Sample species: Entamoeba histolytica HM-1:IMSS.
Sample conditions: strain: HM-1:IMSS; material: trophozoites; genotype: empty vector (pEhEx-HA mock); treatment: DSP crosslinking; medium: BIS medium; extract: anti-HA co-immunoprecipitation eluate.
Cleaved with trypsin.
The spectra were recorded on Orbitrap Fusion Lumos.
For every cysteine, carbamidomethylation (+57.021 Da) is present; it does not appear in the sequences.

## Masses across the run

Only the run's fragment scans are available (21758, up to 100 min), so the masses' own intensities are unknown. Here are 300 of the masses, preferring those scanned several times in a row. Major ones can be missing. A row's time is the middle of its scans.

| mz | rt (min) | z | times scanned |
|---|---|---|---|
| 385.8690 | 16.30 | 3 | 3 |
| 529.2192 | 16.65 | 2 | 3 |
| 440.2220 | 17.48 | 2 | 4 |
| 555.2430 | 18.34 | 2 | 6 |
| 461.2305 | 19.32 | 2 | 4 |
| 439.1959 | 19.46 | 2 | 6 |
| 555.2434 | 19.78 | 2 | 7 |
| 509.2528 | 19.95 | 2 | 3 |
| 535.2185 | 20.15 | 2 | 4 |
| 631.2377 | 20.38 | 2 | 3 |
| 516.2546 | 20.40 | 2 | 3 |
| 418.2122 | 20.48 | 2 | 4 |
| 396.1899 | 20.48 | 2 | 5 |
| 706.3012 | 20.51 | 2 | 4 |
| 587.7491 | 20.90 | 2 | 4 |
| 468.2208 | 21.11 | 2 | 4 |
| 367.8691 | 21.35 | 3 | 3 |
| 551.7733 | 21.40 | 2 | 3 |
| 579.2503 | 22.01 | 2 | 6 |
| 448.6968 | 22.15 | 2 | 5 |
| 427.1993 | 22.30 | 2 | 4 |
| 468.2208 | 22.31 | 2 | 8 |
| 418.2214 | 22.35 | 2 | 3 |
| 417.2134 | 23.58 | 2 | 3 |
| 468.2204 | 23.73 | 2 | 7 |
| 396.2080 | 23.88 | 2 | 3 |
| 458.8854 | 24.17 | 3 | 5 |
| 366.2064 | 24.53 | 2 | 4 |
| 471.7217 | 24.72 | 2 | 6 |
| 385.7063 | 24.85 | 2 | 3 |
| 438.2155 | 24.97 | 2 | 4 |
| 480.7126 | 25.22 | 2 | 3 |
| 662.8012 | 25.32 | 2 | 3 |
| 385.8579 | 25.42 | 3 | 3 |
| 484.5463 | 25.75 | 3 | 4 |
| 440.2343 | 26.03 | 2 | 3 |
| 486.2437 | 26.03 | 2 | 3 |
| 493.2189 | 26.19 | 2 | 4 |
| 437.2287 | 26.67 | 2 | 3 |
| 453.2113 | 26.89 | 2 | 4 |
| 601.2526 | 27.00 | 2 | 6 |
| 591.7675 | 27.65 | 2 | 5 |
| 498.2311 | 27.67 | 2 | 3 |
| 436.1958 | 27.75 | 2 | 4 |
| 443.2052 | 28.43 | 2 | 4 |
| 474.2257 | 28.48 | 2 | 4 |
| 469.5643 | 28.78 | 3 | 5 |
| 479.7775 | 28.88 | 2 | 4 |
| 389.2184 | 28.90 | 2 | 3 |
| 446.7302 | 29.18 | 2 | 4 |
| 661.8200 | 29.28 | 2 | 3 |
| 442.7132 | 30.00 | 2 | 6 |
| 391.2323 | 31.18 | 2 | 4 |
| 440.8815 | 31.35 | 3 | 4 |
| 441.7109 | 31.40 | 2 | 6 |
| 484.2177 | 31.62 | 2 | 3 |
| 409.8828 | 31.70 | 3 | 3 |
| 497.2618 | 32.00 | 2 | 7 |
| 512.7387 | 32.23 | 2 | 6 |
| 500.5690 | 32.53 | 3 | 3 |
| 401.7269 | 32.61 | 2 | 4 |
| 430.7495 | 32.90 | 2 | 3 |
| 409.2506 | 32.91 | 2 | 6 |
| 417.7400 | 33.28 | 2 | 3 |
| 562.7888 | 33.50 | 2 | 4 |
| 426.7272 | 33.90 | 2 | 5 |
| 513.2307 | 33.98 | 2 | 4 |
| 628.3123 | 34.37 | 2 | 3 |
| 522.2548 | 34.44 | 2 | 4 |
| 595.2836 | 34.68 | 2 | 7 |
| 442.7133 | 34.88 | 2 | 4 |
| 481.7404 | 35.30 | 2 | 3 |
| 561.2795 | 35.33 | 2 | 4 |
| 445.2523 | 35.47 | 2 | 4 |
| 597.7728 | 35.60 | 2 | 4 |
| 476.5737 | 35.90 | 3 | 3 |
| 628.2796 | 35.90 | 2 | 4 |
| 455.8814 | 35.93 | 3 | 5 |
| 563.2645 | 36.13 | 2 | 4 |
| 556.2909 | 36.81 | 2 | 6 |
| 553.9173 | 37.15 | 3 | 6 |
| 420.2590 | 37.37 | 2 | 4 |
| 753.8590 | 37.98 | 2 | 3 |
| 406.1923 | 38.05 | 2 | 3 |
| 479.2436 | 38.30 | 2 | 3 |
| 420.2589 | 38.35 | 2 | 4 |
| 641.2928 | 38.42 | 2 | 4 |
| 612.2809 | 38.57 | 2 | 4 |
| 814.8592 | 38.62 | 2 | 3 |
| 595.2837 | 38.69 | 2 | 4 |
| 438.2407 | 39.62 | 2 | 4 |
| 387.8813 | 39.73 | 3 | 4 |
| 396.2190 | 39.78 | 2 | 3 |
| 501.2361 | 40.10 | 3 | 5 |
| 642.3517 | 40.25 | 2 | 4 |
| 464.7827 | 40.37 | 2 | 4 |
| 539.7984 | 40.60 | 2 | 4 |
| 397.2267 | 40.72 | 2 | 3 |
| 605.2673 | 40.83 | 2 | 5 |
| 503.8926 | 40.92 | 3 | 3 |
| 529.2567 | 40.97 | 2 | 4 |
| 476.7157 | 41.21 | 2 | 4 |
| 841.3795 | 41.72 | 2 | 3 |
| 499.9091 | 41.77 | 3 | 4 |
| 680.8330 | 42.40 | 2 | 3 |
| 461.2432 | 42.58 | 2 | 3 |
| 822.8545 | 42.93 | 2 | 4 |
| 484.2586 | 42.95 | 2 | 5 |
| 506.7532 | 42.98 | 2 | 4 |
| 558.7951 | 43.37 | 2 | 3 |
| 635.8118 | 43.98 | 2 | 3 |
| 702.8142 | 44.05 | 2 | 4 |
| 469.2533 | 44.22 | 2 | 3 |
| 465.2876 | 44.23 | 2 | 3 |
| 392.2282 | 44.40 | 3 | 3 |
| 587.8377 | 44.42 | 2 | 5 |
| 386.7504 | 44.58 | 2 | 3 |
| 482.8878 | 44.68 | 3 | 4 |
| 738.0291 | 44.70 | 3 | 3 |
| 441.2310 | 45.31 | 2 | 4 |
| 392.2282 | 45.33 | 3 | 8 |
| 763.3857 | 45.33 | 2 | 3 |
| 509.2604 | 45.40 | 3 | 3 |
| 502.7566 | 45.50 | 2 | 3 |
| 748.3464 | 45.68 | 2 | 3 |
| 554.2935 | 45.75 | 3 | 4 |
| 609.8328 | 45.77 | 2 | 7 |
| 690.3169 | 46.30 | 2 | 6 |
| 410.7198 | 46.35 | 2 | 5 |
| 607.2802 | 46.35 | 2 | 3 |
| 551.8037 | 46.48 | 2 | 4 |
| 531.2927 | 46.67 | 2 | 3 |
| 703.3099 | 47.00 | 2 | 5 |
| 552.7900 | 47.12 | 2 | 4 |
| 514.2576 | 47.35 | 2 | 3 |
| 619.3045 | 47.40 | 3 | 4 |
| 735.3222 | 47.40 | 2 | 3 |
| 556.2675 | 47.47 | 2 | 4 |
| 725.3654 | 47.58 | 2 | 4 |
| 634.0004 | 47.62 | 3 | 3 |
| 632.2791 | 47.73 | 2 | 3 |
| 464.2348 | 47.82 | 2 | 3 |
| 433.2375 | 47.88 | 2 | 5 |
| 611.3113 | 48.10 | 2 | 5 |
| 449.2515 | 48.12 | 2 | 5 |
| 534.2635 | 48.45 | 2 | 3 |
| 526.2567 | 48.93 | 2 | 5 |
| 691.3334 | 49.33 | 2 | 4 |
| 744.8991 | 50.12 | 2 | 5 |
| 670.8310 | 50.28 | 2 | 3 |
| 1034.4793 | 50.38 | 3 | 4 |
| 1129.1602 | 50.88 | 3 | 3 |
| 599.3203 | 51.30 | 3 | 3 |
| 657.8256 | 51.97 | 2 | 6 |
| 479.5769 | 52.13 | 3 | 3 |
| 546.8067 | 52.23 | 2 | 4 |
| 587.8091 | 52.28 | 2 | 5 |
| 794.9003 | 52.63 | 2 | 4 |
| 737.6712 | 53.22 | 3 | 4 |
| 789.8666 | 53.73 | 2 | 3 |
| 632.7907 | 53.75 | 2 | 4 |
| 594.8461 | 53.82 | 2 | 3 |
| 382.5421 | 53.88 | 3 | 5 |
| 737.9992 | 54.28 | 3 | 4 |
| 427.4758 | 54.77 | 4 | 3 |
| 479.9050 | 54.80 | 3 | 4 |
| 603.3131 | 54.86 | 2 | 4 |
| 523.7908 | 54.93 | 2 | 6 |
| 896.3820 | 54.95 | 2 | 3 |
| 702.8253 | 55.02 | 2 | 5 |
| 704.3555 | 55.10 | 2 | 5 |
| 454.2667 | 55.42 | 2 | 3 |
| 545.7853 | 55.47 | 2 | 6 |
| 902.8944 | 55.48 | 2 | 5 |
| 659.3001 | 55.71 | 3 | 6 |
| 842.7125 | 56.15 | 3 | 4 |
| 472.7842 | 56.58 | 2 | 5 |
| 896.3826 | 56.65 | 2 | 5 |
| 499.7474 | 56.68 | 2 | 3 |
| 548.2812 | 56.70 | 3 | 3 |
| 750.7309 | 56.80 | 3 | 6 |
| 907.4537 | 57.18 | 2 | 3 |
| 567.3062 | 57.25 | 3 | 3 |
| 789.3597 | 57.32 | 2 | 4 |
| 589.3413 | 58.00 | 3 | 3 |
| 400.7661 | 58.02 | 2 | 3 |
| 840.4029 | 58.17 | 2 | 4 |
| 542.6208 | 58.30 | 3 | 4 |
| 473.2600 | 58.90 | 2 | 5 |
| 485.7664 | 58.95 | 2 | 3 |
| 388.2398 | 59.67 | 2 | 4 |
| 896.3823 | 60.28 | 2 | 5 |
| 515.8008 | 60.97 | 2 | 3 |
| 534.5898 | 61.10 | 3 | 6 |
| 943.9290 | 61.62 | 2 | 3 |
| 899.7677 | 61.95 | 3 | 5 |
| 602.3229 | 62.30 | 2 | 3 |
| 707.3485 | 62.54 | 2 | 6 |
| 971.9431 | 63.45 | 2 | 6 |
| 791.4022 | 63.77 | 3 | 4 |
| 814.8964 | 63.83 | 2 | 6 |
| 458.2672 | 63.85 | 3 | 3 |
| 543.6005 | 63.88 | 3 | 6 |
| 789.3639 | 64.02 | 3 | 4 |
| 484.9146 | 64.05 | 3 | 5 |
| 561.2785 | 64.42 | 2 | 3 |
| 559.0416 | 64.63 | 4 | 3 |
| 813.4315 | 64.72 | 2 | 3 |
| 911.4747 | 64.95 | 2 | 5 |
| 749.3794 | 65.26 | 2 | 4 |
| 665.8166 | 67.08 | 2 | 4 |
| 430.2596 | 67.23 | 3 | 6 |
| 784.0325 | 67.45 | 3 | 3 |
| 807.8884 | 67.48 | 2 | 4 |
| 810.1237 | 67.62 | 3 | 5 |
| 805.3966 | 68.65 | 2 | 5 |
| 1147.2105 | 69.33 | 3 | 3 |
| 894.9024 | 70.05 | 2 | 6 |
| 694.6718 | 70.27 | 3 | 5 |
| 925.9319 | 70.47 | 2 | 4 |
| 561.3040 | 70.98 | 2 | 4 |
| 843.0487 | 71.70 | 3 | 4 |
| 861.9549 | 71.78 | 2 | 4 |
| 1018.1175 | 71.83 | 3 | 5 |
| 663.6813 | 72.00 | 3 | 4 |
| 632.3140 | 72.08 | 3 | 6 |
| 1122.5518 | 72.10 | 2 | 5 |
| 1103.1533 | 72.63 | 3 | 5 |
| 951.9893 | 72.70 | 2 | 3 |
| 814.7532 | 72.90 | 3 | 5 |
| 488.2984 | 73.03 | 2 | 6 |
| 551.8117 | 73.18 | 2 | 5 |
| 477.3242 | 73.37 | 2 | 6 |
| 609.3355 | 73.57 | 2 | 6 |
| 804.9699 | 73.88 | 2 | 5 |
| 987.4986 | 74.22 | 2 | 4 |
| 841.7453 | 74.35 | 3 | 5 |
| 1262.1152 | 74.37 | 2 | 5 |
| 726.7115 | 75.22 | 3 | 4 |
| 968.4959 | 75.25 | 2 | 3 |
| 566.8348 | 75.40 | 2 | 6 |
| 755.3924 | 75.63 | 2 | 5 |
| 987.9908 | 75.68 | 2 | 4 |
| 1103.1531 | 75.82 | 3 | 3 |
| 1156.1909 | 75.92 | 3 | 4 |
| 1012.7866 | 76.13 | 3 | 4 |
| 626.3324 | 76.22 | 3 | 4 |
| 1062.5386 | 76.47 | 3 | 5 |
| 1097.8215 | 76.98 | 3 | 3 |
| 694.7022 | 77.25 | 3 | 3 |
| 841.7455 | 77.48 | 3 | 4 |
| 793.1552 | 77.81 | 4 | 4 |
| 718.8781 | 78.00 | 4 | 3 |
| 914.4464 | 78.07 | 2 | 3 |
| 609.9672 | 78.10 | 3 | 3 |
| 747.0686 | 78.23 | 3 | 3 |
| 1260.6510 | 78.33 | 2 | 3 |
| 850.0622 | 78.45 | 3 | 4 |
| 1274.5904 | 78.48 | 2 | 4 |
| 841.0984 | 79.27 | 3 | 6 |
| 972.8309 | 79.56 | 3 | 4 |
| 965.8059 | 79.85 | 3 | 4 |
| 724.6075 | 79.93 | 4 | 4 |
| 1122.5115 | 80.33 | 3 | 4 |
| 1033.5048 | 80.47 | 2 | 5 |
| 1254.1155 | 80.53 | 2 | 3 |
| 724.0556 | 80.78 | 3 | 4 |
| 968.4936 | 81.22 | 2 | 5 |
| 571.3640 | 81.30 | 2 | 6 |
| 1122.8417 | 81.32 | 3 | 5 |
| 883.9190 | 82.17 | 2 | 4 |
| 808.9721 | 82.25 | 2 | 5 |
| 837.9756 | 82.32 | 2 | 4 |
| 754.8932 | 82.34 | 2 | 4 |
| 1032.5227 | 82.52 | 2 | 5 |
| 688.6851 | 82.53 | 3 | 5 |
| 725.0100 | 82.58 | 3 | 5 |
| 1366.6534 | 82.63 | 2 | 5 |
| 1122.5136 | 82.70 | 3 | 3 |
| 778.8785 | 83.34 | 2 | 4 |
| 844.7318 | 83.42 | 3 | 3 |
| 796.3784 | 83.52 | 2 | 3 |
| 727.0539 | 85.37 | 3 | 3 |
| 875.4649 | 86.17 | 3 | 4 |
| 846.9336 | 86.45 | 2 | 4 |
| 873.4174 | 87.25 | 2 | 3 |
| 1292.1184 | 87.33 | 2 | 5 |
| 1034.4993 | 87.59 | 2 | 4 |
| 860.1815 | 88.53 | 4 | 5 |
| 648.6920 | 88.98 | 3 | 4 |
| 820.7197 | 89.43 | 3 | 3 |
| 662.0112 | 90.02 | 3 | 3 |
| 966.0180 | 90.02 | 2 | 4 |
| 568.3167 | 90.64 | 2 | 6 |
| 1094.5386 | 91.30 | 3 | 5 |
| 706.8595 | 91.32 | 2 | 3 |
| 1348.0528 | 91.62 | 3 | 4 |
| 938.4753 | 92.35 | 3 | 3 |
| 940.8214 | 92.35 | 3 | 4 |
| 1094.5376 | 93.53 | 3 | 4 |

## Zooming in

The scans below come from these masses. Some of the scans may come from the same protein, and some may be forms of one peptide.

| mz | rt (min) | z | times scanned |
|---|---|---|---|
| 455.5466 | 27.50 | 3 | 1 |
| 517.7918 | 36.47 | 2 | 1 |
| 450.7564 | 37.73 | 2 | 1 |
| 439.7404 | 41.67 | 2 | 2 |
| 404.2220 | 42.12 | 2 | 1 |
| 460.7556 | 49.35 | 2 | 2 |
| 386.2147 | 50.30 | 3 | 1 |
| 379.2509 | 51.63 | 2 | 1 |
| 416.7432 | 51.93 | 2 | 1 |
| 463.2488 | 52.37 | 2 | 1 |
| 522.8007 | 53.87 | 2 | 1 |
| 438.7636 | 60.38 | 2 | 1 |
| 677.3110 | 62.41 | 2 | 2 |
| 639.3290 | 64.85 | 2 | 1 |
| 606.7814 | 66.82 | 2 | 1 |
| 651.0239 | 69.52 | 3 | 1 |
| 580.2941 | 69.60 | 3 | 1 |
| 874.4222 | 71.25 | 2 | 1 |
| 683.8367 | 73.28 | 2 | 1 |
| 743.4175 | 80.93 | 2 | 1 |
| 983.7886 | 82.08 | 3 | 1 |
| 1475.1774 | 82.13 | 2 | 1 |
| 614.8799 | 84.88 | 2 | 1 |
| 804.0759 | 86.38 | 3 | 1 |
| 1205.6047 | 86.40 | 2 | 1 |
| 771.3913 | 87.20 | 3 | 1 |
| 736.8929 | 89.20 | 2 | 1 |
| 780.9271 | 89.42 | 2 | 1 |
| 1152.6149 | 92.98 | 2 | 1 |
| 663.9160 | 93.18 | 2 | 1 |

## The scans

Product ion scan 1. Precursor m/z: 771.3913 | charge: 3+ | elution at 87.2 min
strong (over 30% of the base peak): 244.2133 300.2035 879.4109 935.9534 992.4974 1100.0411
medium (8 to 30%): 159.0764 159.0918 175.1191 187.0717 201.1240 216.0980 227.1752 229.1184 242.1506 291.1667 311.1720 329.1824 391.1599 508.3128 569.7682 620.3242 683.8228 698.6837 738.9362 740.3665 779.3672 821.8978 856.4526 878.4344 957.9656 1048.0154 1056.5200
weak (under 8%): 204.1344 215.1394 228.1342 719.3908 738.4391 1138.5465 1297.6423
Interpretation: ISQLIDYLIDREIEECFR 99%
Explained peaks: 175.1191 y1+ | 201.1240 b2+ | 216.0980 int(SQ) | 227.1752 int(LI) | 229.1184 int(ID) | 242.1506 int(QL) | 311.1720 b3-H2O+ | 329.1824 b3+ | 569.7682 y8++ | 683.8228 y10++ | 740.3665 y11++ | 821.8978 y12++ | 879.4109 y13++ | 935.9534 y14++ | 992.4974 y15++ | 1048.0154 y16-NH3++ | 1056.5200 y16++ | 1100.0411 y17++

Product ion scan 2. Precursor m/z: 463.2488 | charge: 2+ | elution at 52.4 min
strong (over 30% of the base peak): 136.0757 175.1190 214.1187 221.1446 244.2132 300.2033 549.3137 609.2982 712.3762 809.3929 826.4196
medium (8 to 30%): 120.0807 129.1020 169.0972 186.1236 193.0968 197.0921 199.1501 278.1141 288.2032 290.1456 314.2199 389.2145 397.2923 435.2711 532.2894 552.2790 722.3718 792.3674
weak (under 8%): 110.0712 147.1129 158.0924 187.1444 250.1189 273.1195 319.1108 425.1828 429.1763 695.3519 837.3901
Interpretation: VNYNFIR 99%
Explained peaks: 120.0807 immonium F | 136.0757 immonium Y | 158.0924 y1-NH3+ | 175.1190 y1+ | 186.1236 a2+ | 197.0921 b2-NH3+ | 214.1187 b2+ | 250.1189 int(NY-CO) | 278.1141 int(NY) | 288.2032 y2+ | 425.1828 int(YNF) | 435.2711 y3+ | 532.2894 y4-NH3+ | 549.3137 y4+ | 695.3519 y5-NH3+ | 712.3762 y5+ | 809.3929 y6-NH3+ | 826.4196 y6+

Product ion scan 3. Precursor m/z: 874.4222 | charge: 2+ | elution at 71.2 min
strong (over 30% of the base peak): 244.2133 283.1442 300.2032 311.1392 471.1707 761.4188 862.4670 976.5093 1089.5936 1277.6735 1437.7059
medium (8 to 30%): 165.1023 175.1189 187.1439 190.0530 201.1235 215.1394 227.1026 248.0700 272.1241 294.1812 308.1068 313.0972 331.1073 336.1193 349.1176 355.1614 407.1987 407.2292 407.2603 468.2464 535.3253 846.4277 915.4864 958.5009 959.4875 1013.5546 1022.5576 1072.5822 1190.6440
Interpretation: YFCSTLNTPEQLFK 99%
Explained peaks: 187.1439 int(TL-CO) | 215.1394 int(TL) | 227.1026 int(PE) | 248.0700 int(CS) | 283.1442 a2+ | 294.1812 y2+ | 308.1068 int(FC) | 311.1392 b2+ | 331.1073 int(CST-H2O) | 349.1176 int(CST) | 355.1614 int(PEQ) | 468.2464 int(PEQL) | 471.1707 b3+ | 535.3253 y4+ | 761.4188 y6+ | 862.4670 y7+ | 958.5009 y8-H2O+ | 959.4875 y8-NH3+ | 976.5093 y8+ | 1089.5936 y9+ | 1190.6440 y10+ | 1277.6735 y11+ | 1437.7059 y12+

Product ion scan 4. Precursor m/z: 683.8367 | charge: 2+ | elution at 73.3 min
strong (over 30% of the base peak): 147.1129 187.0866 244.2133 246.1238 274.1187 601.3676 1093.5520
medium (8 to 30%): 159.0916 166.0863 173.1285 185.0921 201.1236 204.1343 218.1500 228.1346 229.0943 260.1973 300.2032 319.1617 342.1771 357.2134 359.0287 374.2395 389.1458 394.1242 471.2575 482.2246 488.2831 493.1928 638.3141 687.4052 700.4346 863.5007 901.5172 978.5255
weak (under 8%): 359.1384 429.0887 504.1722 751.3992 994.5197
Interpretation: SWDDYVLNNLK 99%
Explained peaks: 147.1129 y1+ | 159.0916 immonium W | 228.1346 int(LN) | 229.0943 int(NN) | 246.1238 a2+ | 260.1973 y2+ | 274.1187 b2+ | 342.1771 int(LNN) | 357.2134 y3-NH3+ | 374.2395 y3+ | 389.1458 b3+ | 394.1242 int(DDY) | 471.2575 y4-NH3+ | 488.2831 y4+ | 493.1928 int(DDYV) | 504.1722 b4+ | 601.3676 y5+ | 700.4346 y6+ | 863.5007 y7+ | 978.5255 y8+ | 1093.5520 y9+

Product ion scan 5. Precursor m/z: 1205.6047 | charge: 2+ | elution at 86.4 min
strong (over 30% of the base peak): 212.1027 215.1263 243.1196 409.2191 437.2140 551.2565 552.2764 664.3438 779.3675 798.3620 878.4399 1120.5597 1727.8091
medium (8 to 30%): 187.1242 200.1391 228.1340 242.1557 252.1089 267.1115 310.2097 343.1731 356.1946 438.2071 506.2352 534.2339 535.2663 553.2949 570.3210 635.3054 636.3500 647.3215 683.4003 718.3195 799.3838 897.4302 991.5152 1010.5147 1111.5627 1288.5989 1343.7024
Interpretation: LTIQNLPDNIYDIVYNADTSK 90%
Explained peaks: 310.2097 b3-H2O+ | 356.1946 int(IQN) | 553.2949 b5-NH3+ | 570.3210 b5+ | 635.3054 y6+ | 683.4003 b6+ | 798.3620 y7+ | 897.4302 y8+ | 991.5152 b9-H2O+ | 1010.5147 y9+ | 1288.5989 y11+ | 1727.8091 y15+

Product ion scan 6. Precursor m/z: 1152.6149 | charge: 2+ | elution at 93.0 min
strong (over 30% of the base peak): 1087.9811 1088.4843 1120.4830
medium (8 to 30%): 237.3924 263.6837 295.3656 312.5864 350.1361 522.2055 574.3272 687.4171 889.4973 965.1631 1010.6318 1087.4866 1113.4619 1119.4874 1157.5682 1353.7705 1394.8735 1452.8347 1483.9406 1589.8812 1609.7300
Interpretation: DYAFNQIVDDIPLIITQIGR 90%
Explained peaks: 350.1361 b3+ | 574.3272 y5+ | 687.4171 y6+ | 1010.6318 y9+ | 1353.7705 y12+ | 1452.8347 y13+

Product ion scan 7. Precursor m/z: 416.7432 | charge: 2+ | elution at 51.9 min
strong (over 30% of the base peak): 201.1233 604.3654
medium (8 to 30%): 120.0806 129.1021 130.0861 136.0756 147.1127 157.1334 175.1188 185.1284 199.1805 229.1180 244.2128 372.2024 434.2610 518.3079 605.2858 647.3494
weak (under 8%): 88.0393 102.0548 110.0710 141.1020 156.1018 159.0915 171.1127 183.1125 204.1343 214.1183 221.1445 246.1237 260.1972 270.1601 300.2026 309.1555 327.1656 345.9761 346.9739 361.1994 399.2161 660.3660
Interpretation: DIGLSSIK 98%
Explained peaks: 88.0393 a1+ | 129.1021 y1-H2O+ | 130.0861 y1-NH3+ | 147.1127 y1+ | 171.1127 int(IG) | 201.1233 a2+ | 229.1180 b2+ | 260.1972 y2+ | 434.2610 y4+ | 604.3654 y6+

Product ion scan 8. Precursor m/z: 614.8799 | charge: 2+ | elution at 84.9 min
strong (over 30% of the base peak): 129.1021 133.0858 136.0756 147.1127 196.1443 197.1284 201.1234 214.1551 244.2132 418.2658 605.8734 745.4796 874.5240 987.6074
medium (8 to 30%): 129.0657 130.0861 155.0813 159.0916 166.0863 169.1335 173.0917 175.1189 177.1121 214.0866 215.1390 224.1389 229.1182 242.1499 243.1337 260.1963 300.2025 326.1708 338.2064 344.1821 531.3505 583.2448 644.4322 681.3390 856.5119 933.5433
Interpretation: QIIETLLSAIK 99%
Explained peaks: 129.1021 y1-H2O+ | 130.0861 y1-NH3+ | 147.1127 y1+ | 197.1284 int(TL-H2O) | 201.1234 int(LS) | 214.1551 a2+ | 215.1390 int(TL) | 224.1389 b2-H2O+ | 242.1499 b2+ | 243.1337 int(IE) | 260.1963 y2+ | 326.1708 int(IET-H2O) | 338.2064 b3-NH3+ | 344.1821 int(IET) | 418.2658 y4+ | 531.3505 y5+ | 605.8734 p-H2O++ | 644.4322 y6+ | 745.4796 y7+ | 856.5119 y8-H2O+ | 874.5240 y8+ | 987.6074 y9+

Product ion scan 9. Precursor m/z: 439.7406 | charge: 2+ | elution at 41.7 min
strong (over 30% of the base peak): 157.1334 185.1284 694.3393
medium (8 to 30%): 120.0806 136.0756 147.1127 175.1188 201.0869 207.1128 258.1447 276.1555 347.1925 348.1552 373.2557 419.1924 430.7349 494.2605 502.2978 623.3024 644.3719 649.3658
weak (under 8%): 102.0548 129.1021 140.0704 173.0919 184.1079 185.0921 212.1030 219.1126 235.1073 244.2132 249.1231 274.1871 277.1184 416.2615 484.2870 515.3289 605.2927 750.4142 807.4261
Interpretation: QTFEVVR 99%
Explained peaks: 102.0548 immonium E | 120.0806 immonium F | 175.1188 y1+ | 212.1030 b2-H2O+ | 274.1871 y2+ | 373.2557 y3+ | 430.7349 p-H2O++ | 484.2870 y4-H2O+ | 502.2978 y4+ | 605.2927 b5+ | 649.3658 y5+ | 750.4142 y6+
Probably co-isolated: ALAEFAEK (2+, m/z 439.73): 147.1127 y1+ | 185.1284 b2+ | 276.1555 y2+ | 347.1925 y3+ | 494.2605 y4+ | 623.3024 y5+ | 694.3393 y6+ | 807.4261 y7+

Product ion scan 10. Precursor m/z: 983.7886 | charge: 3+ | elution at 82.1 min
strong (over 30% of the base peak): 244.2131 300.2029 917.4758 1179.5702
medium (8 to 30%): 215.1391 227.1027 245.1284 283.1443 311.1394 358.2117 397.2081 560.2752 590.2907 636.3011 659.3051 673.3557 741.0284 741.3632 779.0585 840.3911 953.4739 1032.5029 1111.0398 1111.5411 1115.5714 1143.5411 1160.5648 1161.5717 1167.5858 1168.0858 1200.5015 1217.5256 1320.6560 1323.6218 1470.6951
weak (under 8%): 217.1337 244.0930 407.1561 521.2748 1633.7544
Interpretation: TISNLNTDDNEVYFYQDPFIYSYK 90%
Explained peaks: 215.1391 b2+ | 358.2117 int(PFI) | 397.2081 y3+ | 407.1561 int(YQD) | 521.2748 int(PFIY) | 560.2752 y4+ | 673.3557 y5+ | 917.4758 y7+ | 1032.5029 y8+ | 1143.5411 y9-NH3+ | 1160.5648 y9+ | 1161.5717 y9+ 13C | 1200.5015 b11-NH3+ | 1217.5256 b11+ | 1323.6218 y10+ | 1470.6951 y11+ | 1633.7544 y12+

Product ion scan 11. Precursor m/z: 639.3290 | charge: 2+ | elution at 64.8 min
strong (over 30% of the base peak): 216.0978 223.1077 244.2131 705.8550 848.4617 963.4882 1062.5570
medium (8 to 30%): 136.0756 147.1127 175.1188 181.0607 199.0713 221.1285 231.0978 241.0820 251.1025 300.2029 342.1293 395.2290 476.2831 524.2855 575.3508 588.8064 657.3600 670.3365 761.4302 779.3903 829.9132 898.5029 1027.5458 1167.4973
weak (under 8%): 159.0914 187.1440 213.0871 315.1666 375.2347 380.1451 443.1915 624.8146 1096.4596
Interpretation: SQVDSWVTSLR 99%
Explained peaks: 159.0914 immonium W | 175.1188 y1+ | 199.0713 b2-NH3+ | 216.0978 b2+ | 315.1666 b3+ | 375.2347 y3+ | 476.2831 y4+ | 575.3508 y5+ | 761.4302 y6+ | 848.4617 y7+ | 963.4882 y8+ | 1062.5570 y9+

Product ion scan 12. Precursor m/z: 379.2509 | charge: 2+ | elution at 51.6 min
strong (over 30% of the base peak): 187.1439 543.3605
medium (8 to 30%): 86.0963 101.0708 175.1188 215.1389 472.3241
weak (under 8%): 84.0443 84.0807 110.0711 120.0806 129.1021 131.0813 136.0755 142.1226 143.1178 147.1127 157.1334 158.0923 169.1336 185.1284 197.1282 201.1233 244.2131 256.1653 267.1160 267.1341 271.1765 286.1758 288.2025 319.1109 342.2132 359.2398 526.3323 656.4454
Interpretation: TIALAIR 50% or TIAIALR 50%
The I/L forms fit the peaks equally well.
Explained peaks, taking the likeliest candidate: 86.0963 immonium L/I | 157.1334 int(IA-CO) | 158.0923 y1-NH3+ | 175.1188 y1+ | 185.1284 int(IA) | 187.1439 a2+ | 197.1282 b2-H2O+ | 215.1389 b2+ | 256.1653 int(ALA) | 271.1765 y2-NH3+ | 286.1758 b3+ | 288.2025 y2+ | 342.2132 y3-NH3+ | 359.2398 y3+ | 472.3241 y4+ | 526.3323 y5-NH3+ | 543.3605 y5+ | 656.4454 y6+

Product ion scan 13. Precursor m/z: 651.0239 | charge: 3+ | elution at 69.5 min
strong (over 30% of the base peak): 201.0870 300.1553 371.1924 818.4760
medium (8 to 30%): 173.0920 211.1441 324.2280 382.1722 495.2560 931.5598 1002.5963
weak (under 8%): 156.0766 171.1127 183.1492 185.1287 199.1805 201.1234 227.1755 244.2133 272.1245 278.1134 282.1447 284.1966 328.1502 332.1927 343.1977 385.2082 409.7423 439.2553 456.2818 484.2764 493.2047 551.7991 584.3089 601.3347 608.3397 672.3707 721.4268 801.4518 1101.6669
Interpretation: ILVEKDPSLGYLLQPEH 90%
Explained peaks: 156.0766 y1+ | 199.1805 a2+ | 227.1755 b2+ | 382.1722 y3+ | 493.2047 y4-NH3+ | 608.3397 b11++ | 721.4268 b13++
Probably co-isolated: AEVAIPLIYNAK (2+, m/z 651.38): 201.0870 b2+ | 300.1553 b3+ | 332.1927 y3+ | 371.1924 b4+ | 484.2764 b5+ | 495.2560 y4+ | 818.4760 y7+ | 931.5598 y8+ | 1002.5963 y9+ | 1101.6669 y10+

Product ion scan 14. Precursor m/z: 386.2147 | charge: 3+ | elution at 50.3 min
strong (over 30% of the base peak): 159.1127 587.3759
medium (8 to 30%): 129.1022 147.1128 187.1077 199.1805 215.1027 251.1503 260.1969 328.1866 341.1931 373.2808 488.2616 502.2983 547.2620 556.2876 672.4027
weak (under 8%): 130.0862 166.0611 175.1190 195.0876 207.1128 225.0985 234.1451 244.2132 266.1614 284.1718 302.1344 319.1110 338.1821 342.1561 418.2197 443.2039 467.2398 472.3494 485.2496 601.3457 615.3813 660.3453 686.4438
Interpretation: IHSFALFGHK 99%
Explained peaks: 129.1022 y1-H2O+ | 130.0862 y1-NH3+ | 147.1128 y1+ | 251.1503 b2+ | 266.1614 y2-H2O+ | 284.1718 y2+ | 338.1821 b3+ | 341.1931 y3+ | 342.1561 int(FGH) | 443.2039 int(HSFA) | 467.2398 b4-H2O+ | 485.2496 b4+ | 488.2616 y4+ | 556.2876 b5+ | 601.3457 y5+

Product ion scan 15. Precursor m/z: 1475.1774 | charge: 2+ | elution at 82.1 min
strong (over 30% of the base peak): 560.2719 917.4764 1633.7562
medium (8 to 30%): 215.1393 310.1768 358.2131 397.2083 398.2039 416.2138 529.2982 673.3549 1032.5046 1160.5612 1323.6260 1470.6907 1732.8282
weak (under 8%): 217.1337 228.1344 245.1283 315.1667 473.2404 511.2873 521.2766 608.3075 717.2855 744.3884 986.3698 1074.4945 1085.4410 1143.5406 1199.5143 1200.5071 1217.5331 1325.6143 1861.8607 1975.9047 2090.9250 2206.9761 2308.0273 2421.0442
Same neutral mass as scan 10, at another charge and at about the same time. Shared peaks include that scan's y4+, y5+, y7+, y8+, y9+, y10+, y11+ and y12+.
Interpretation: TISNLNTDDNEVYFYQDPFIYSYK 99%
Explained peaks: 215.1393 b2+ | 217.1337 int(PF-CO) | 228.1344 int(NL) | 245.1283 int(PF) | 310.1768 y2+ | 315.1667 int(ISN) | 358.2131 int(PFI) | 397.2083 y3+ | 398.2039 b4-H2O+ | 416.2138 b4+ | 473.2404 int(DPFI) | 511.2873 b5-H2O+ | 521.2766 int(PFIY) | 529.2982 b5+ | 560.2719 y4+ | 608.3075 int(PFIYS) | 673.3549 y5+ | 744.3884 b7+ | 917.4764 y7+ | 1032.5046 y8+ | 1143.5406 y9-NH3+ | 1160.5612 y9+ | 1199.5143 b11-H2O+ | 1200.5071 b11-NH3+ | 1217.5331 b11+ | 1323.6260 y10+ | 1470.6907 y11+ | 1633.7562 y12+ | 1732.8282 y13+ | 1861.8607 y14+ | 1975.9047 y15+ | 2090.9250 y16+ | 2421.0442 y19+

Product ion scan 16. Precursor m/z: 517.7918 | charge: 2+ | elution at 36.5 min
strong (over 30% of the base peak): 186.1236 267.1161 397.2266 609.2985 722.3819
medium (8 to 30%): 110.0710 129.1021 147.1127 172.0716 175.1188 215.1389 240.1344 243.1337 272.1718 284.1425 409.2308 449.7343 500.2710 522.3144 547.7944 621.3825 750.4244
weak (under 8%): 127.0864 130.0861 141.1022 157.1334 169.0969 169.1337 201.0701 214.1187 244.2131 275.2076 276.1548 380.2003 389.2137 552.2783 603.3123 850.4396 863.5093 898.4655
Interpretation: GNLEVIHPR 99%
Explained peaks: 110.0710 immonium H | 172.0716 b2+ | 175.1188 y1+ | 272.1718 y2+ | 409.2308 y3+ | 522.3144 y4+ | 621.3825 y5+ | 750.4244 y6+ | 863.5093 y7+

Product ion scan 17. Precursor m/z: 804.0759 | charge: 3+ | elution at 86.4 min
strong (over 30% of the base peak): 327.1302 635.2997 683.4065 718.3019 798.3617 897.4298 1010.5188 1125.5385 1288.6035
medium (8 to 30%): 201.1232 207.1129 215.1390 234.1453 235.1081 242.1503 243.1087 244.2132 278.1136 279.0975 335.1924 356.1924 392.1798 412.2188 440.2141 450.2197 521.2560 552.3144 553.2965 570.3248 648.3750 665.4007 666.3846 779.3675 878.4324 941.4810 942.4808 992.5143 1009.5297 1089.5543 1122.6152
The same neutral mass as scan 5, in a different charge state and at about the same time. Shared peaks include scan 5's b5+, b6+, y6+, y7+, y8+, y9+ and y11+.
Interpretation: LTIQNLPDNIYDIVYNADTSK 99%
Explained peaks: 215.1390 b2+ | 234.1453 y2+ | 242.1503 int(IQ) | 243.1087 int(QN) | 278.1136 int(YN) | 279.0975 int(YD) | 327.1302 int(PDN) | 335.1924 y3+ | 356.1924 int(IQN) | 392.1798 int(IYD) | 440.2141 y8-H2O++ | 450.2197 y4+ | 521.2560 y5+ | 552.3144 b5-H2O+ | 553.2965 b5-NH3+ | 570.3248 b5+ | 635.2997 y6+ | 665.4007 b6-H2O+ | 666.3846 b6-NH3+ | 683.4065 b6+ | 718.3019 int(PDNIYD) | 798.3617 y7+ | 897.4298 y8+ | 1009.5297 b9+ | 1010.5188 y9+ | 1122.6152 b10+ | 1125.5385 y10+ | 1288.6035 y11+

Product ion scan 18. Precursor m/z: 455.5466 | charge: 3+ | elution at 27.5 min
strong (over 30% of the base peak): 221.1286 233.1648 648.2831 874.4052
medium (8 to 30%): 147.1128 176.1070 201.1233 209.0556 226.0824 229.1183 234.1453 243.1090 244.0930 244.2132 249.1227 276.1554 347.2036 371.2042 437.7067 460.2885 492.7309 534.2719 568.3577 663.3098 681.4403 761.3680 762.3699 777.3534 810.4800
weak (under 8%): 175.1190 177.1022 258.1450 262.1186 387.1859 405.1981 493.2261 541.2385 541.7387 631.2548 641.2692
Interpretation: TFNQPNEYHSK 99%
Explained peaks: 147.1128 y1+ | 177.1022 y3-H2O++ | 221.1286 a2+ | 226.0824 int(NE-H2O) | 234.1453 y2+ | 243.1090 int(NQ) | 244.0930 int(NE) | 249.1227 b2+ | 262.1186 int(FN) | 371.2042 y3+ | 437.7067 y7++ | 492.7309 y8-H2O++ | 493.2261 y8-NH3++ | 534.2719 y4+ | 641.2692 int(PNEYH) | 663.3098 y5+ | 777.3534 y6+ | 874.4052 y7+

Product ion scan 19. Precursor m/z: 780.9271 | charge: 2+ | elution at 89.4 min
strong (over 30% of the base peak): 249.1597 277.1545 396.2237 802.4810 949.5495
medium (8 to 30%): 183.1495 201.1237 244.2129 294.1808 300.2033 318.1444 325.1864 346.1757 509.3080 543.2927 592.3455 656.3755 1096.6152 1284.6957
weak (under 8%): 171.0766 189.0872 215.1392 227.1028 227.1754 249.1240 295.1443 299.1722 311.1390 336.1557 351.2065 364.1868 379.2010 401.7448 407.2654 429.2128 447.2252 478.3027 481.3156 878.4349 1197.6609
Interpretation: YLSTFFPINAIFK 99%
Explained peaks: 171.0766 int(ST-H2O) | 189.0872 int(ST) | 201.1237 int(LS) | 249.1240 int(TF) | 249.1597 a2+ | 277.1545 b2+ | 294.1808 y2+ | 295.1443 int(FF) | 299.1722 int(INA) | 318.1444 int(STF-H2O) | 325.1864 int(PIN) | 336.1557 int(STF) | 346.1757 b3-H2O+ | 364.1868 b3+ | 396.2237 int(PINA) | 401.7448 y7++ | 407.2654 y3+ | 447.2252 b4-H2O+ | 478.3027 y4+ | 509.3080 int(PINAI) | 592.3455 y5+ | 656.3755 int(PINAIF) | 802.4810 y7+ | 949.5495 y8+ | 1096.6152 y9+ | 1197.6609 y10+ | 1284.6957 y11+

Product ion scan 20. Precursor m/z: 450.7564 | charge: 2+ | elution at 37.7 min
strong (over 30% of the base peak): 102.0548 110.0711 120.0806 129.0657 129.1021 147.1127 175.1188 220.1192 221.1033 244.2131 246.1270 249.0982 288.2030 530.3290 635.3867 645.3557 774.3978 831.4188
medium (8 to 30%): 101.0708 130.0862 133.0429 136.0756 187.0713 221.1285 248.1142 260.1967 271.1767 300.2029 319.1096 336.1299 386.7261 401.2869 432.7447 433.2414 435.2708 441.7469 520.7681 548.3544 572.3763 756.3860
Interpretation: QHSIFIR 99%
Explained peaks: 101.0708 a1+ | 110.0711 immonium H | 120.0806 immonium F | 175.1188 y1+ | 248.1142 b2-H2O+ | 249.0982 b2-NH3+ | 271.1767 y2-NH3+ | 288.2030 y2+ | 336.1299 b3-NH3+ | 386.7261 y6++ | 435.2708 y3+ | 441.7469 p-H2O++ | 548.3544 y4+ | 635.3867 y5+
Probably co-isolated: AGEDELIR (2+, m/z 451.73): 129.0657 b2+ | 401.2869 y3+ | 530.3290 y4+ | 645.3557 y5+ | 774.3978 y6+ | 831.4188 y7+

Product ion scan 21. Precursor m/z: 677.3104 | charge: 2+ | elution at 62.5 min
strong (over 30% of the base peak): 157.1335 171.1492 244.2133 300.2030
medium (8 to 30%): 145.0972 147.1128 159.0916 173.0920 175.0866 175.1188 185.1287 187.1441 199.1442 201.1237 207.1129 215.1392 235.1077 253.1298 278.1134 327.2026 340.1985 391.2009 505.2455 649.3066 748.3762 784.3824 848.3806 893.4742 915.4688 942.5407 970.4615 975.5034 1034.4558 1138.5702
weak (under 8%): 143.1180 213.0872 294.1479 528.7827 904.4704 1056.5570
Interpretation: TAFWDEVNPM[+15.9949]K 99%
Explained peaks: 145.0972 a2+ | 147.1128 y1+ | 159.0916 immonium W | 173.0920 b2+ | 294.1479 y2+ | 327.2026 y3-CH4SO+ | 391.2009 y3+ | 505.2455 y4+ | 784.3824 y7-CH4SO+ | 848.3806 y7+ | 970.4615 y8-CH4SO+ | 1034.4558 y8+
Probably co-isolated: TIYNIVLSCNR (2+, m/z 676.85): 175.1188 y1+ | 215.1392 b2+ | 649.3066 y5+ | 748.3762 y6+ | 975.5034 y8+ | 1138.5702 y9+

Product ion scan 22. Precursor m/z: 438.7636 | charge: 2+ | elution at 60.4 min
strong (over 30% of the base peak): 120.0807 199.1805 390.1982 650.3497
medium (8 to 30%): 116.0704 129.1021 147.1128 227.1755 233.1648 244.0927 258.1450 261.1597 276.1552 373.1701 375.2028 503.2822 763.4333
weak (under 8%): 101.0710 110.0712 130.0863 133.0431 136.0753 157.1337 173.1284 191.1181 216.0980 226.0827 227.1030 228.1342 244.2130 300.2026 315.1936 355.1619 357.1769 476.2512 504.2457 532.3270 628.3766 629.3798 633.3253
Interpretation: LLFINEK 98%
Explained peaks: 120.0807 immonium F | 129.1021 y1-H2O+ | 130.0863 y1-NH3+ | 147.1128 y1+ | 199.1805 a2+ | 216.0980 int(NE-CO) | 226.0827 int(NE-H2O) | 227.1755 b2+ | 228.1342 int(IN) | 233.1648 int(LF-CO) | 244.0927 int(NE) | 258.1450 y2-H2O+ | 261.1597 int(LF) | 276.1552 y2+ | 357.1769 int(INE) | 373.1701 y3-NH3+ | 375.2028 int(FIN) | 390.1982 y3+ | 503.2822 y4+ | 504.2457 int(FINE) | 633.3253 y5-NH3+ | 650.3497 y5+ | 763.4333 y6+

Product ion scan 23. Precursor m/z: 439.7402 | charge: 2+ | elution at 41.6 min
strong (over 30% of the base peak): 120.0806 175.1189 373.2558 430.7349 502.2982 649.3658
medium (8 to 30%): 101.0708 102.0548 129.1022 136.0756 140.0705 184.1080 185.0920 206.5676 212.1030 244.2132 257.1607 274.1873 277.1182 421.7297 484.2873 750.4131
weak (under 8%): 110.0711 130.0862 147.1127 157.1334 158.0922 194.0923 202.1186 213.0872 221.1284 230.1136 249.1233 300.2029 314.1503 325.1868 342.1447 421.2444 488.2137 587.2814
Same precursor as scan 9 and at about the same time. The peaks in common include scan 9's y1+, y2+, y3+, y4+, y5+ and y6+.
Interpretation: QTFEVVR 99%
Explained peaks: 101.0708 a1+ | 102.0548 immonium E | 120.0806 immonium F | 158.0922 y1-NH3+ | 175.1189 y1+ | 202.1186 a2+ | 212.1030 b2-H2O+ | 213.0872 b2-NH3+ | 221.1284 int(TF-CO) | 230.1136 b2+ | 249.1233 int(TF) | 257.1607 y2-NH3+ | 274.1873 y2+ | 277.1182 int(FE) | 325.1868 y5++ | 373.2558 y3+ | 430.7349 p-H2O++ | 484.2873 y4-H2O+ | 488.2137 b4-H2O+ | 502.2982 y4+ | 587.2814 b5-H2O+ | 649.3658 y5+ | 750.4131 y6+

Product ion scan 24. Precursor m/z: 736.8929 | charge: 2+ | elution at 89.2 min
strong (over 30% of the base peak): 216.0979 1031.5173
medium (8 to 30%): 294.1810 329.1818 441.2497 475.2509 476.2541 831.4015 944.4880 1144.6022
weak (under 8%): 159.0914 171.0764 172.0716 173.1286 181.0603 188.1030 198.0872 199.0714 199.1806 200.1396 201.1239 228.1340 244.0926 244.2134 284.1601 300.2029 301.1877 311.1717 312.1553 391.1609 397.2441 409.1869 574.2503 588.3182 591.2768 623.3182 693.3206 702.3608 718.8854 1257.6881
Interpretation: TNILSLENFFFK 99%
Explained peaks: 173.1286 int(LS-CO) | 188.1030 a2+ | 198.0872 b2-H2O+ | 199.0714 b2-NH3+ | 200.1396 int(NI-CO) | 201.1239 int(LS) | 216.0979 b2+ | 228.1340 int(NI) | 244.0926 int(EN) | 294.1810 y2+ | 301.1877 a3+ | 311.1717 b3-H2O+ | 312.1553 b3-NH3+ | 329.1818 b3+ | 391.1609 int(ENF) | 409.1869 int(NFF) | 441.2497 y3+ | 588.3182 y4+ | 702.3608 y5+ | 831.4015 y6+ | 944.4880 y7+ | 1031.5173 y8+ | 1144.6022 y9+ | 1257.6881 y10+

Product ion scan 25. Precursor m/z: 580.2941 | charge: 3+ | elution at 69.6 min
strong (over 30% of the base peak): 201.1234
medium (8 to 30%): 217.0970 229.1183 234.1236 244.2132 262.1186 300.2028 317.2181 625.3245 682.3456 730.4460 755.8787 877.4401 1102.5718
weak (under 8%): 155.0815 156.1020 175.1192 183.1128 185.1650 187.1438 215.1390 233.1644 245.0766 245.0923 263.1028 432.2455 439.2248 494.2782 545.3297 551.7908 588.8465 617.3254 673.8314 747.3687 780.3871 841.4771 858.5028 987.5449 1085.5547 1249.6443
Interpretation: DLFNFDEQGKIDGIK 99%
Explained peaks: 201.1234 a2+ | 229.1183 b2+ | 234.1236 int(FN-CO) | 245.0766 int(DE) | 262.1186 int(FN) | 263.1028 int(FD) | 317.2181 y3+ | 432.2455 y4+ | 494.2782 y9++ | 545.3297 y5+ | 551.7908 y10++ | 625.3245 y11++ | 673.8314 y12-NH3++ | 682.3456 y12++ | 730.4460 y7+ | 747.3687 y13-NH3++ | 755.8787 y13++ | 841.4771 y8-NH3+ | 858.5028 y8+ | 987.5449 y9+ | 1085.5547 y10-NH3+ | 1102.5718 y10+ | 1249.6443 y11+

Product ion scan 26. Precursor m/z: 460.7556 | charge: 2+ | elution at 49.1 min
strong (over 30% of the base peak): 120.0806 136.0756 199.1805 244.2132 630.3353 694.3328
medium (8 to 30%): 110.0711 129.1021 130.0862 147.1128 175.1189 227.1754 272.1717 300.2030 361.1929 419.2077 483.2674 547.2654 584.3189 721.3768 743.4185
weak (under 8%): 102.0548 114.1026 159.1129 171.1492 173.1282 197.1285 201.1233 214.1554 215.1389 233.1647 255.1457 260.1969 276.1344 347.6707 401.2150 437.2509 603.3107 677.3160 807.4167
Interpretation: LIFQM[+15.9949]PR 99%
Explained peaks: 120.0806 immonium F | 175.1189 y1+ | 199.1805 a2+ | 227.1754 b2+ | 255.1457 y2-NH3+ | 272.1717 y2+ | 276.1344 int(FQ) | 347.6707 y5++ | 419.2077 y3+ | 483.2674 y4-CH4SO+ | 547.2654 y4+ | 630.3353 y5-CH4SO+ | 694.3328 y5+ | 743.4185 y6-CH4SO+ | 807.4167 y6+

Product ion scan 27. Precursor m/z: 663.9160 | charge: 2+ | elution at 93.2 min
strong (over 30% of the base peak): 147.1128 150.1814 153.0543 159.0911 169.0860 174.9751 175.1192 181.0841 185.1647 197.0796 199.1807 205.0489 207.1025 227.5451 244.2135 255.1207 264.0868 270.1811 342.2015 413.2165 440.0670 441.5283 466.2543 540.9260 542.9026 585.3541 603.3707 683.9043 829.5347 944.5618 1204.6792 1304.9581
Interpretation: GVILDIITELLK 90%
Explained peaks: 147.1128 y1+ | 270.1811 b3+ | 342.2015 int(ILD) | 585.3541 y5-H2O+ | 603.3707 y5+ | 829.5347 y7+ | 944.5618 y8+

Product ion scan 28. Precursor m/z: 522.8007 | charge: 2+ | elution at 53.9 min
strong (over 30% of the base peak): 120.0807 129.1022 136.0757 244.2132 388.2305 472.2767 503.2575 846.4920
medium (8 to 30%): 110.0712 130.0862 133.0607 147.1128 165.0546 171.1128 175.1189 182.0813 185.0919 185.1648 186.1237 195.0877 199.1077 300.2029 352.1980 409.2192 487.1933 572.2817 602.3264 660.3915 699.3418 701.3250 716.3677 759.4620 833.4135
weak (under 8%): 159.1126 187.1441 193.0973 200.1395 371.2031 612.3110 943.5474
Interpretation: TPSVELSALK 99%
Explained peaks: 129.1022 y1-H2O+ | 130.0862 y1-NH3+ | 147.1128 y1+ | 171.1128 a2+ | 199.1077 b2+ | 472.2767 y9++ | 660.3915 y6+ | 759.4620 y7+ | 846.4920 y8+ | 943.5474 y9+
Probably co-isolated: TLHGYEFNVDNVR (3+, m/z 521.92): 175.1189 y1+ | 352.1980 b3+ | 388.2305 y3+ | 409.2192 b4+ | 503.2575 y4+ | 572.2817 b5+ | 602.3264 y5+ | 701.3250 b6+ | 716.3677 y6+

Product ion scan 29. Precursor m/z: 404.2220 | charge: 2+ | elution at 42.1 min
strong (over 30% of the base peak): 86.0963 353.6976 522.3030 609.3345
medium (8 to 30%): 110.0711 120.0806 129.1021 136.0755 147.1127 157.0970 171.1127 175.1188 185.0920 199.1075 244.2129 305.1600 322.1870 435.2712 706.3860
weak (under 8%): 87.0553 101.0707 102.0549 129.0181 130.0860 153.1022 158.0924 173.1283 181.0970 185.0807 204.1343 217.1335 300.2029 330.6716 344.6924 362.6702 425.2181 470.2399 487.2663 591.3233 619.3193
Interpretation: TPSSIFR 99%
Explained peaks: 86.0963 immonium L/I | 120.0806 immonium F | 157.0970 int(PS-CO) | 158.0924 y1-NH3+ | 171.1127 a2+ | 175.1188 y1+ | 181.0970 b2-H2O+ | 185.0920 int(PS) | 199.1075 b2+ | 305.1600 y2-NH3+ | 322.1870 y2+ | 344.6924 y6-H2O++ | 353.6976 y6++ | 435.2712 y3+ | 522.3030 y4+ | 591.3233 y5-H2O+ | 609.3345 y5+ | 706.3860 y6+

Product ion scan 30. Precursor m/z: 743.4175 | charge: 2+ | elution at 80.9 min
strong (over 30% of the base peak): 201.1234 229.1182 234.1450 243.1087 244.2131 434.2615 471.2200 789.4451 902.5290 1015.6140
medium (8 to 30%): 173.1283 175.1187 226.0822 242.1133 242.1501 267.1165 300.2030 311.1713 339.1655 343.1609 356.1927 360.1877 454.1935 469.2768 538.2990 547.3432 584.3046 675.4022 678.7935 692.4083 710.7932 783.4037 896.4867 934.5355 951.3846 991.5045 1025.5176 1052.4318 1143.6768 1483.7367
Interpretation: DLNQILNQISISK 99%
Explained peaks: 201.1234 a2+ | 229.1182 b2+ | 234.1450 y2+ | 242.1501 int(QI) | 243.1087 int(NQ) | 343.1609 b3+ | 356.1927 int(LNQ) | 434.2615 y4+ | 454.1935 b4-NH3+ | 469.2768 int(LNQI) | 471.2200 b4+ | 547.3432 y5+ | 584.3046 b5+ | 675.4022 y6+ | 789.4451 y7+ | 902.5290 y8+ | 1015.6140 y9+ | 1143.6768 y10+

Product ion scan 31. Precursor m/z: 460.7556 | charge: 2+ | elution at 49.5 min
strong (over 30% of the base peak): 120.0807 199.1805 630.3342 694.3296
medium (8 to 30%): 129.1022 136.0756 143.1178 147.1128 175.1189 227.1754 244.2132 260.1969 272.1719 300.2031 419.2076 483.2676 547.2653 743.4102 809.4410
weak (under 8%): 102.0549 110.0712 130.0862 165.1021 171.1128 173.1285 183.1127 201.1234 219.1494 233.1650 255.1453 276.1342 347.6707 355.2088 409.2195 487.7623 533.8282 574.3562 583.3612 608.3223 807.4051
The same precursor as scan 26 and at about the same time. Shared peaks include that scan's b2+, y1+, y2+, y3+, y4+, y5+ and y5++.
Interpretation: LIFQM[+15.9949]PR 99%
Explained peaks: 120.0807 immonium F | 175.1189 y1+ | 199.1805 a2+ | 227.1754 b2+ | 255.1453 y2-NH3+ | 272.1719 y2+ | 276.1342 int(FQ) | 347.6707 y5++ | 355.2088 y3-CH4SO+ | 419.2076 y3+ | 483.2676 y4-CH4SO+ | 547.2653 y4+ | 630.3342 y5-CH4SO+ | 694.3296 y5+

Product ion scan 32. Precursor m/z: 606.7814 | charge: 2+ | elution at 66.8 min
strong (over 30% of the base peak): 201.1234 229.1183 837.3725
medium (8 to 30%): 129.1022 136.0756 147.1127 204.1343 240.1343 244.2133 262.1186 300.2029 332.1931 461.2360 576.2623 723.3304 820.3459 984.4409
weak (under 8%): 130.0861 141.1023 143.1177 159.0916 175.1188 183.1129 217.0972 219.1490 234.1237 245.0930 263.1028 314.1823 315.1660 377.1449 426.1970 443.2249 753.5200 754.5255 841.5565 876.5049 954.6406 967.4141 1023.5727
Compared with scan 25, the neutral mass is about 526.31 Da lighter. The peaks in common include that scan's b2+. Moved by the same mass: that scan's y7+ to 204.1343 (y2+ here), y8+ to 332.1931 (y3+ here), y9+ to 461.2360 (y4+ here), y10+ to 576.2623 (y5+ here), y11+ to 723.3304 (y6+ here).
Interpretation: DLFNFDEQGK 99%
Explained peaks: 129.1022 y1-H2O+ | 130.0861 y1-NH3+ | 147.1127 y1+ | 201.1234 a2+ | 204.1343 y2+ | 229.1183 b2+ | 234.1237 int(FN-CO) | 262.1186 int(FN) | 263.1028 int(FD) | 314.1823 y3-H2O+ | 315.1660 y3-NH3+ | 332.1931 y3+ | 377.1449 int(NFD) | 443.2249 y4-H2O+ | 461.2360 y4+ | 576.2623 y5+ | 723.3304 y6+ | 820.3459 y7-NH3+ | 837.3725 y7+ | 967.4141 y8-NH3+ | 984.4409 y8+

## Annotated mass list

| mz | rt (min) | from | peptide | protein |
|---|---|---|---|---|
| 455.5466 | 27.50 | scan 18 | TFNQPNEYHSK | Ikappab kinase complex-associated protein (C4LSG5) |
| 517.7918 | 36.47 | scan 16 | GNLEVIHPR | Ikappab kinase complex-associated protein (C4LSG5) |
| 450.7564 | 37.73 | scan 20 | QHSIFIR | Ikappab kinase complex-associated protein (C4LSG5) |
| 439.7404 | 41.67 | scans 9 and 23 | QTFEVVR | Ikappab kinase complex-associated protein (C4LSG5) |
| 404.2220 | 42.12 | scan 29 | TPSSIFR | Ras-GAP domain-containing protein (C4LSI8) |
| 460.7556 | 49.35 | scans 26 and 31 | LIFQM[+15.9949]PR | Ikappab kinase complex-associated protein (C4LSG5) |
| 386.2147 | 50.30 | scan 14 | IHSFALFGHK | Ikappab kinase complex-associated protein (C4LSG5) |
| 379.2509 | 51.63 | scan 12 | TIALAIR (I or L uncertain) | Ikappab kinase complex-associated protein (C4LSG5) |
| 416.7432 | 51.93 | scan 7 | DIGLSSIK | Ikappab kinase complex-associated protein (C4LSG5) |
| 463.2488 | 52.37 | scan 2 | VNYNFIR | Ikappab kinase complex-associated protein (C4LSG5) |
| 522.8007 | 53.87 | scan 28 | TPSVELSALK | Ras-GAP domain-containing protein (C4LSI8) |
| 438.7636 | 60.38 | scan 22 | LLFINEK | Ikappab kinase complex-associated protein (C4LSG5) |
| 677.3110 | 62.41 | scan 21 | TAFWDEVNPM[+15.9949]K | Ikappab kinase complex-associated protein (C4LSG5) |
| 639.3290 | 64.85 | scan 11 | SQVDSWVTSLR | Ras-GAP domain-containing protein (C4LSI8) |
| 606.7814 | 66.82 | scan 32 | DLFNFDEQGK | Ikappab kinase complex-associated protein (C4LSG5) |
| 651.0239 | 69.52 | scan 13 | ILVEKDPSLGYLLQPEH | Ras-GAP domain-containing protein (C4LSI8) |
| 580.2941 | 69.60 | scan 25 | DLFNFDEQGKIDGIK | Ikappab kinase complex-associated protein (C4LSG5) |
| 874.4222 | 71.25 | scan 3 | YFCSTLNTPEQLFK | Ras-GAP domain-containing protein (C4LSI8) |
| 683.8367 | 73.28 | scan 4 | SWDDYVLNNLK | Uncharacterized protein (C4M0H5) |
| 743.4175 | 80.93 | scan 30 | DLNQILNQISISK | Uncharacterized protein (C4M0H5) |
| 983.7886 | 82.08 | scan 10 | TISNLNTDDNEVYFYQDPFIYSYK | Ikappab kinase complex-associated protein (C4LSG5) |
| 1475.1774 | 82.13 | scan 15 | TISNLNTDDNEVYFYQDPFIYSYK | Ikappab kinase complex-associated protein (C4LSG5) |
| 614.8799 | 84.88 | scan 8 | QIIETLLSAIK | Uncharacterized protein (C4M0H5) |
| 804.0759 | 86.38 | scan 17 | LTIQNLPDNIYDIVYNADTSK | Ikappab kinase complex-associated protein (C4LSG5) |
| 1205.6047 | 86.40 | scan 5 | LTIQNLPDNIYDIVYNADTSK | Ikappab kinase complex-associated protein (C4LSG5) |
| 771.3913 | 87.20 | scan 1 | ISQLIDYLIDREIEECFR | Ras-GAP domain-containing protein (C4LSI8) |
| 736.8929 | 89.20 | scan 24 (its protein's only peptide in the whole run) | TNILSLENFFFK | Beige/BEACH domain containing protein (C4LY79) (rests on one peptide) |
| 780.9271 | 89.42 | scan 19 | YLSTFFPINAIFK | Ikappab kinase complex-associated protein (C4LSG5) |
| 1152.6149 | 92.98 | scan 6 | DYAFNQIVDDIPLIITQIGR | Ikappab kinase complex-associated protein (C4LSG5) |
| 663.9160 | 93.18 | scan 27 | GVILDIITELLK | Ikappab kinase complex-associated protein (C4LSG5) |

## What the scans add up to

- Scans 1, 3, 11, 13, 28 and 29: 6 peptides of Ras-GAP domain-containing protein (EHI_151460, C4LSI8). These scans cover residues 40-53, 68-92, 184-193, 257-267 and 370-386 of its 386 residues.
- Scans 2, 5, 6, 7, 9, 10, 12, 14, 15, 16, 17, 18, 19, 20, 21, 22, 23, 25, 26, 27, 31 and 32: 18 peptides of Ikappab kinase complex-associated protein (EHI_151220, C4LSG5). These scans cover residues 13-44, 52-79, 208-218, 264-274, 480-489, 527-533, 551-578, 584-590, 594-620, 657-663 and 697-724 of its 759 residues.
- Scans 4, 8 and 30: 3 peptides of Uncharacterized protein (EHI_007020, C4M0H5). These scans cover residues 228-240, 318-328 and 401-411 of its 486 residues.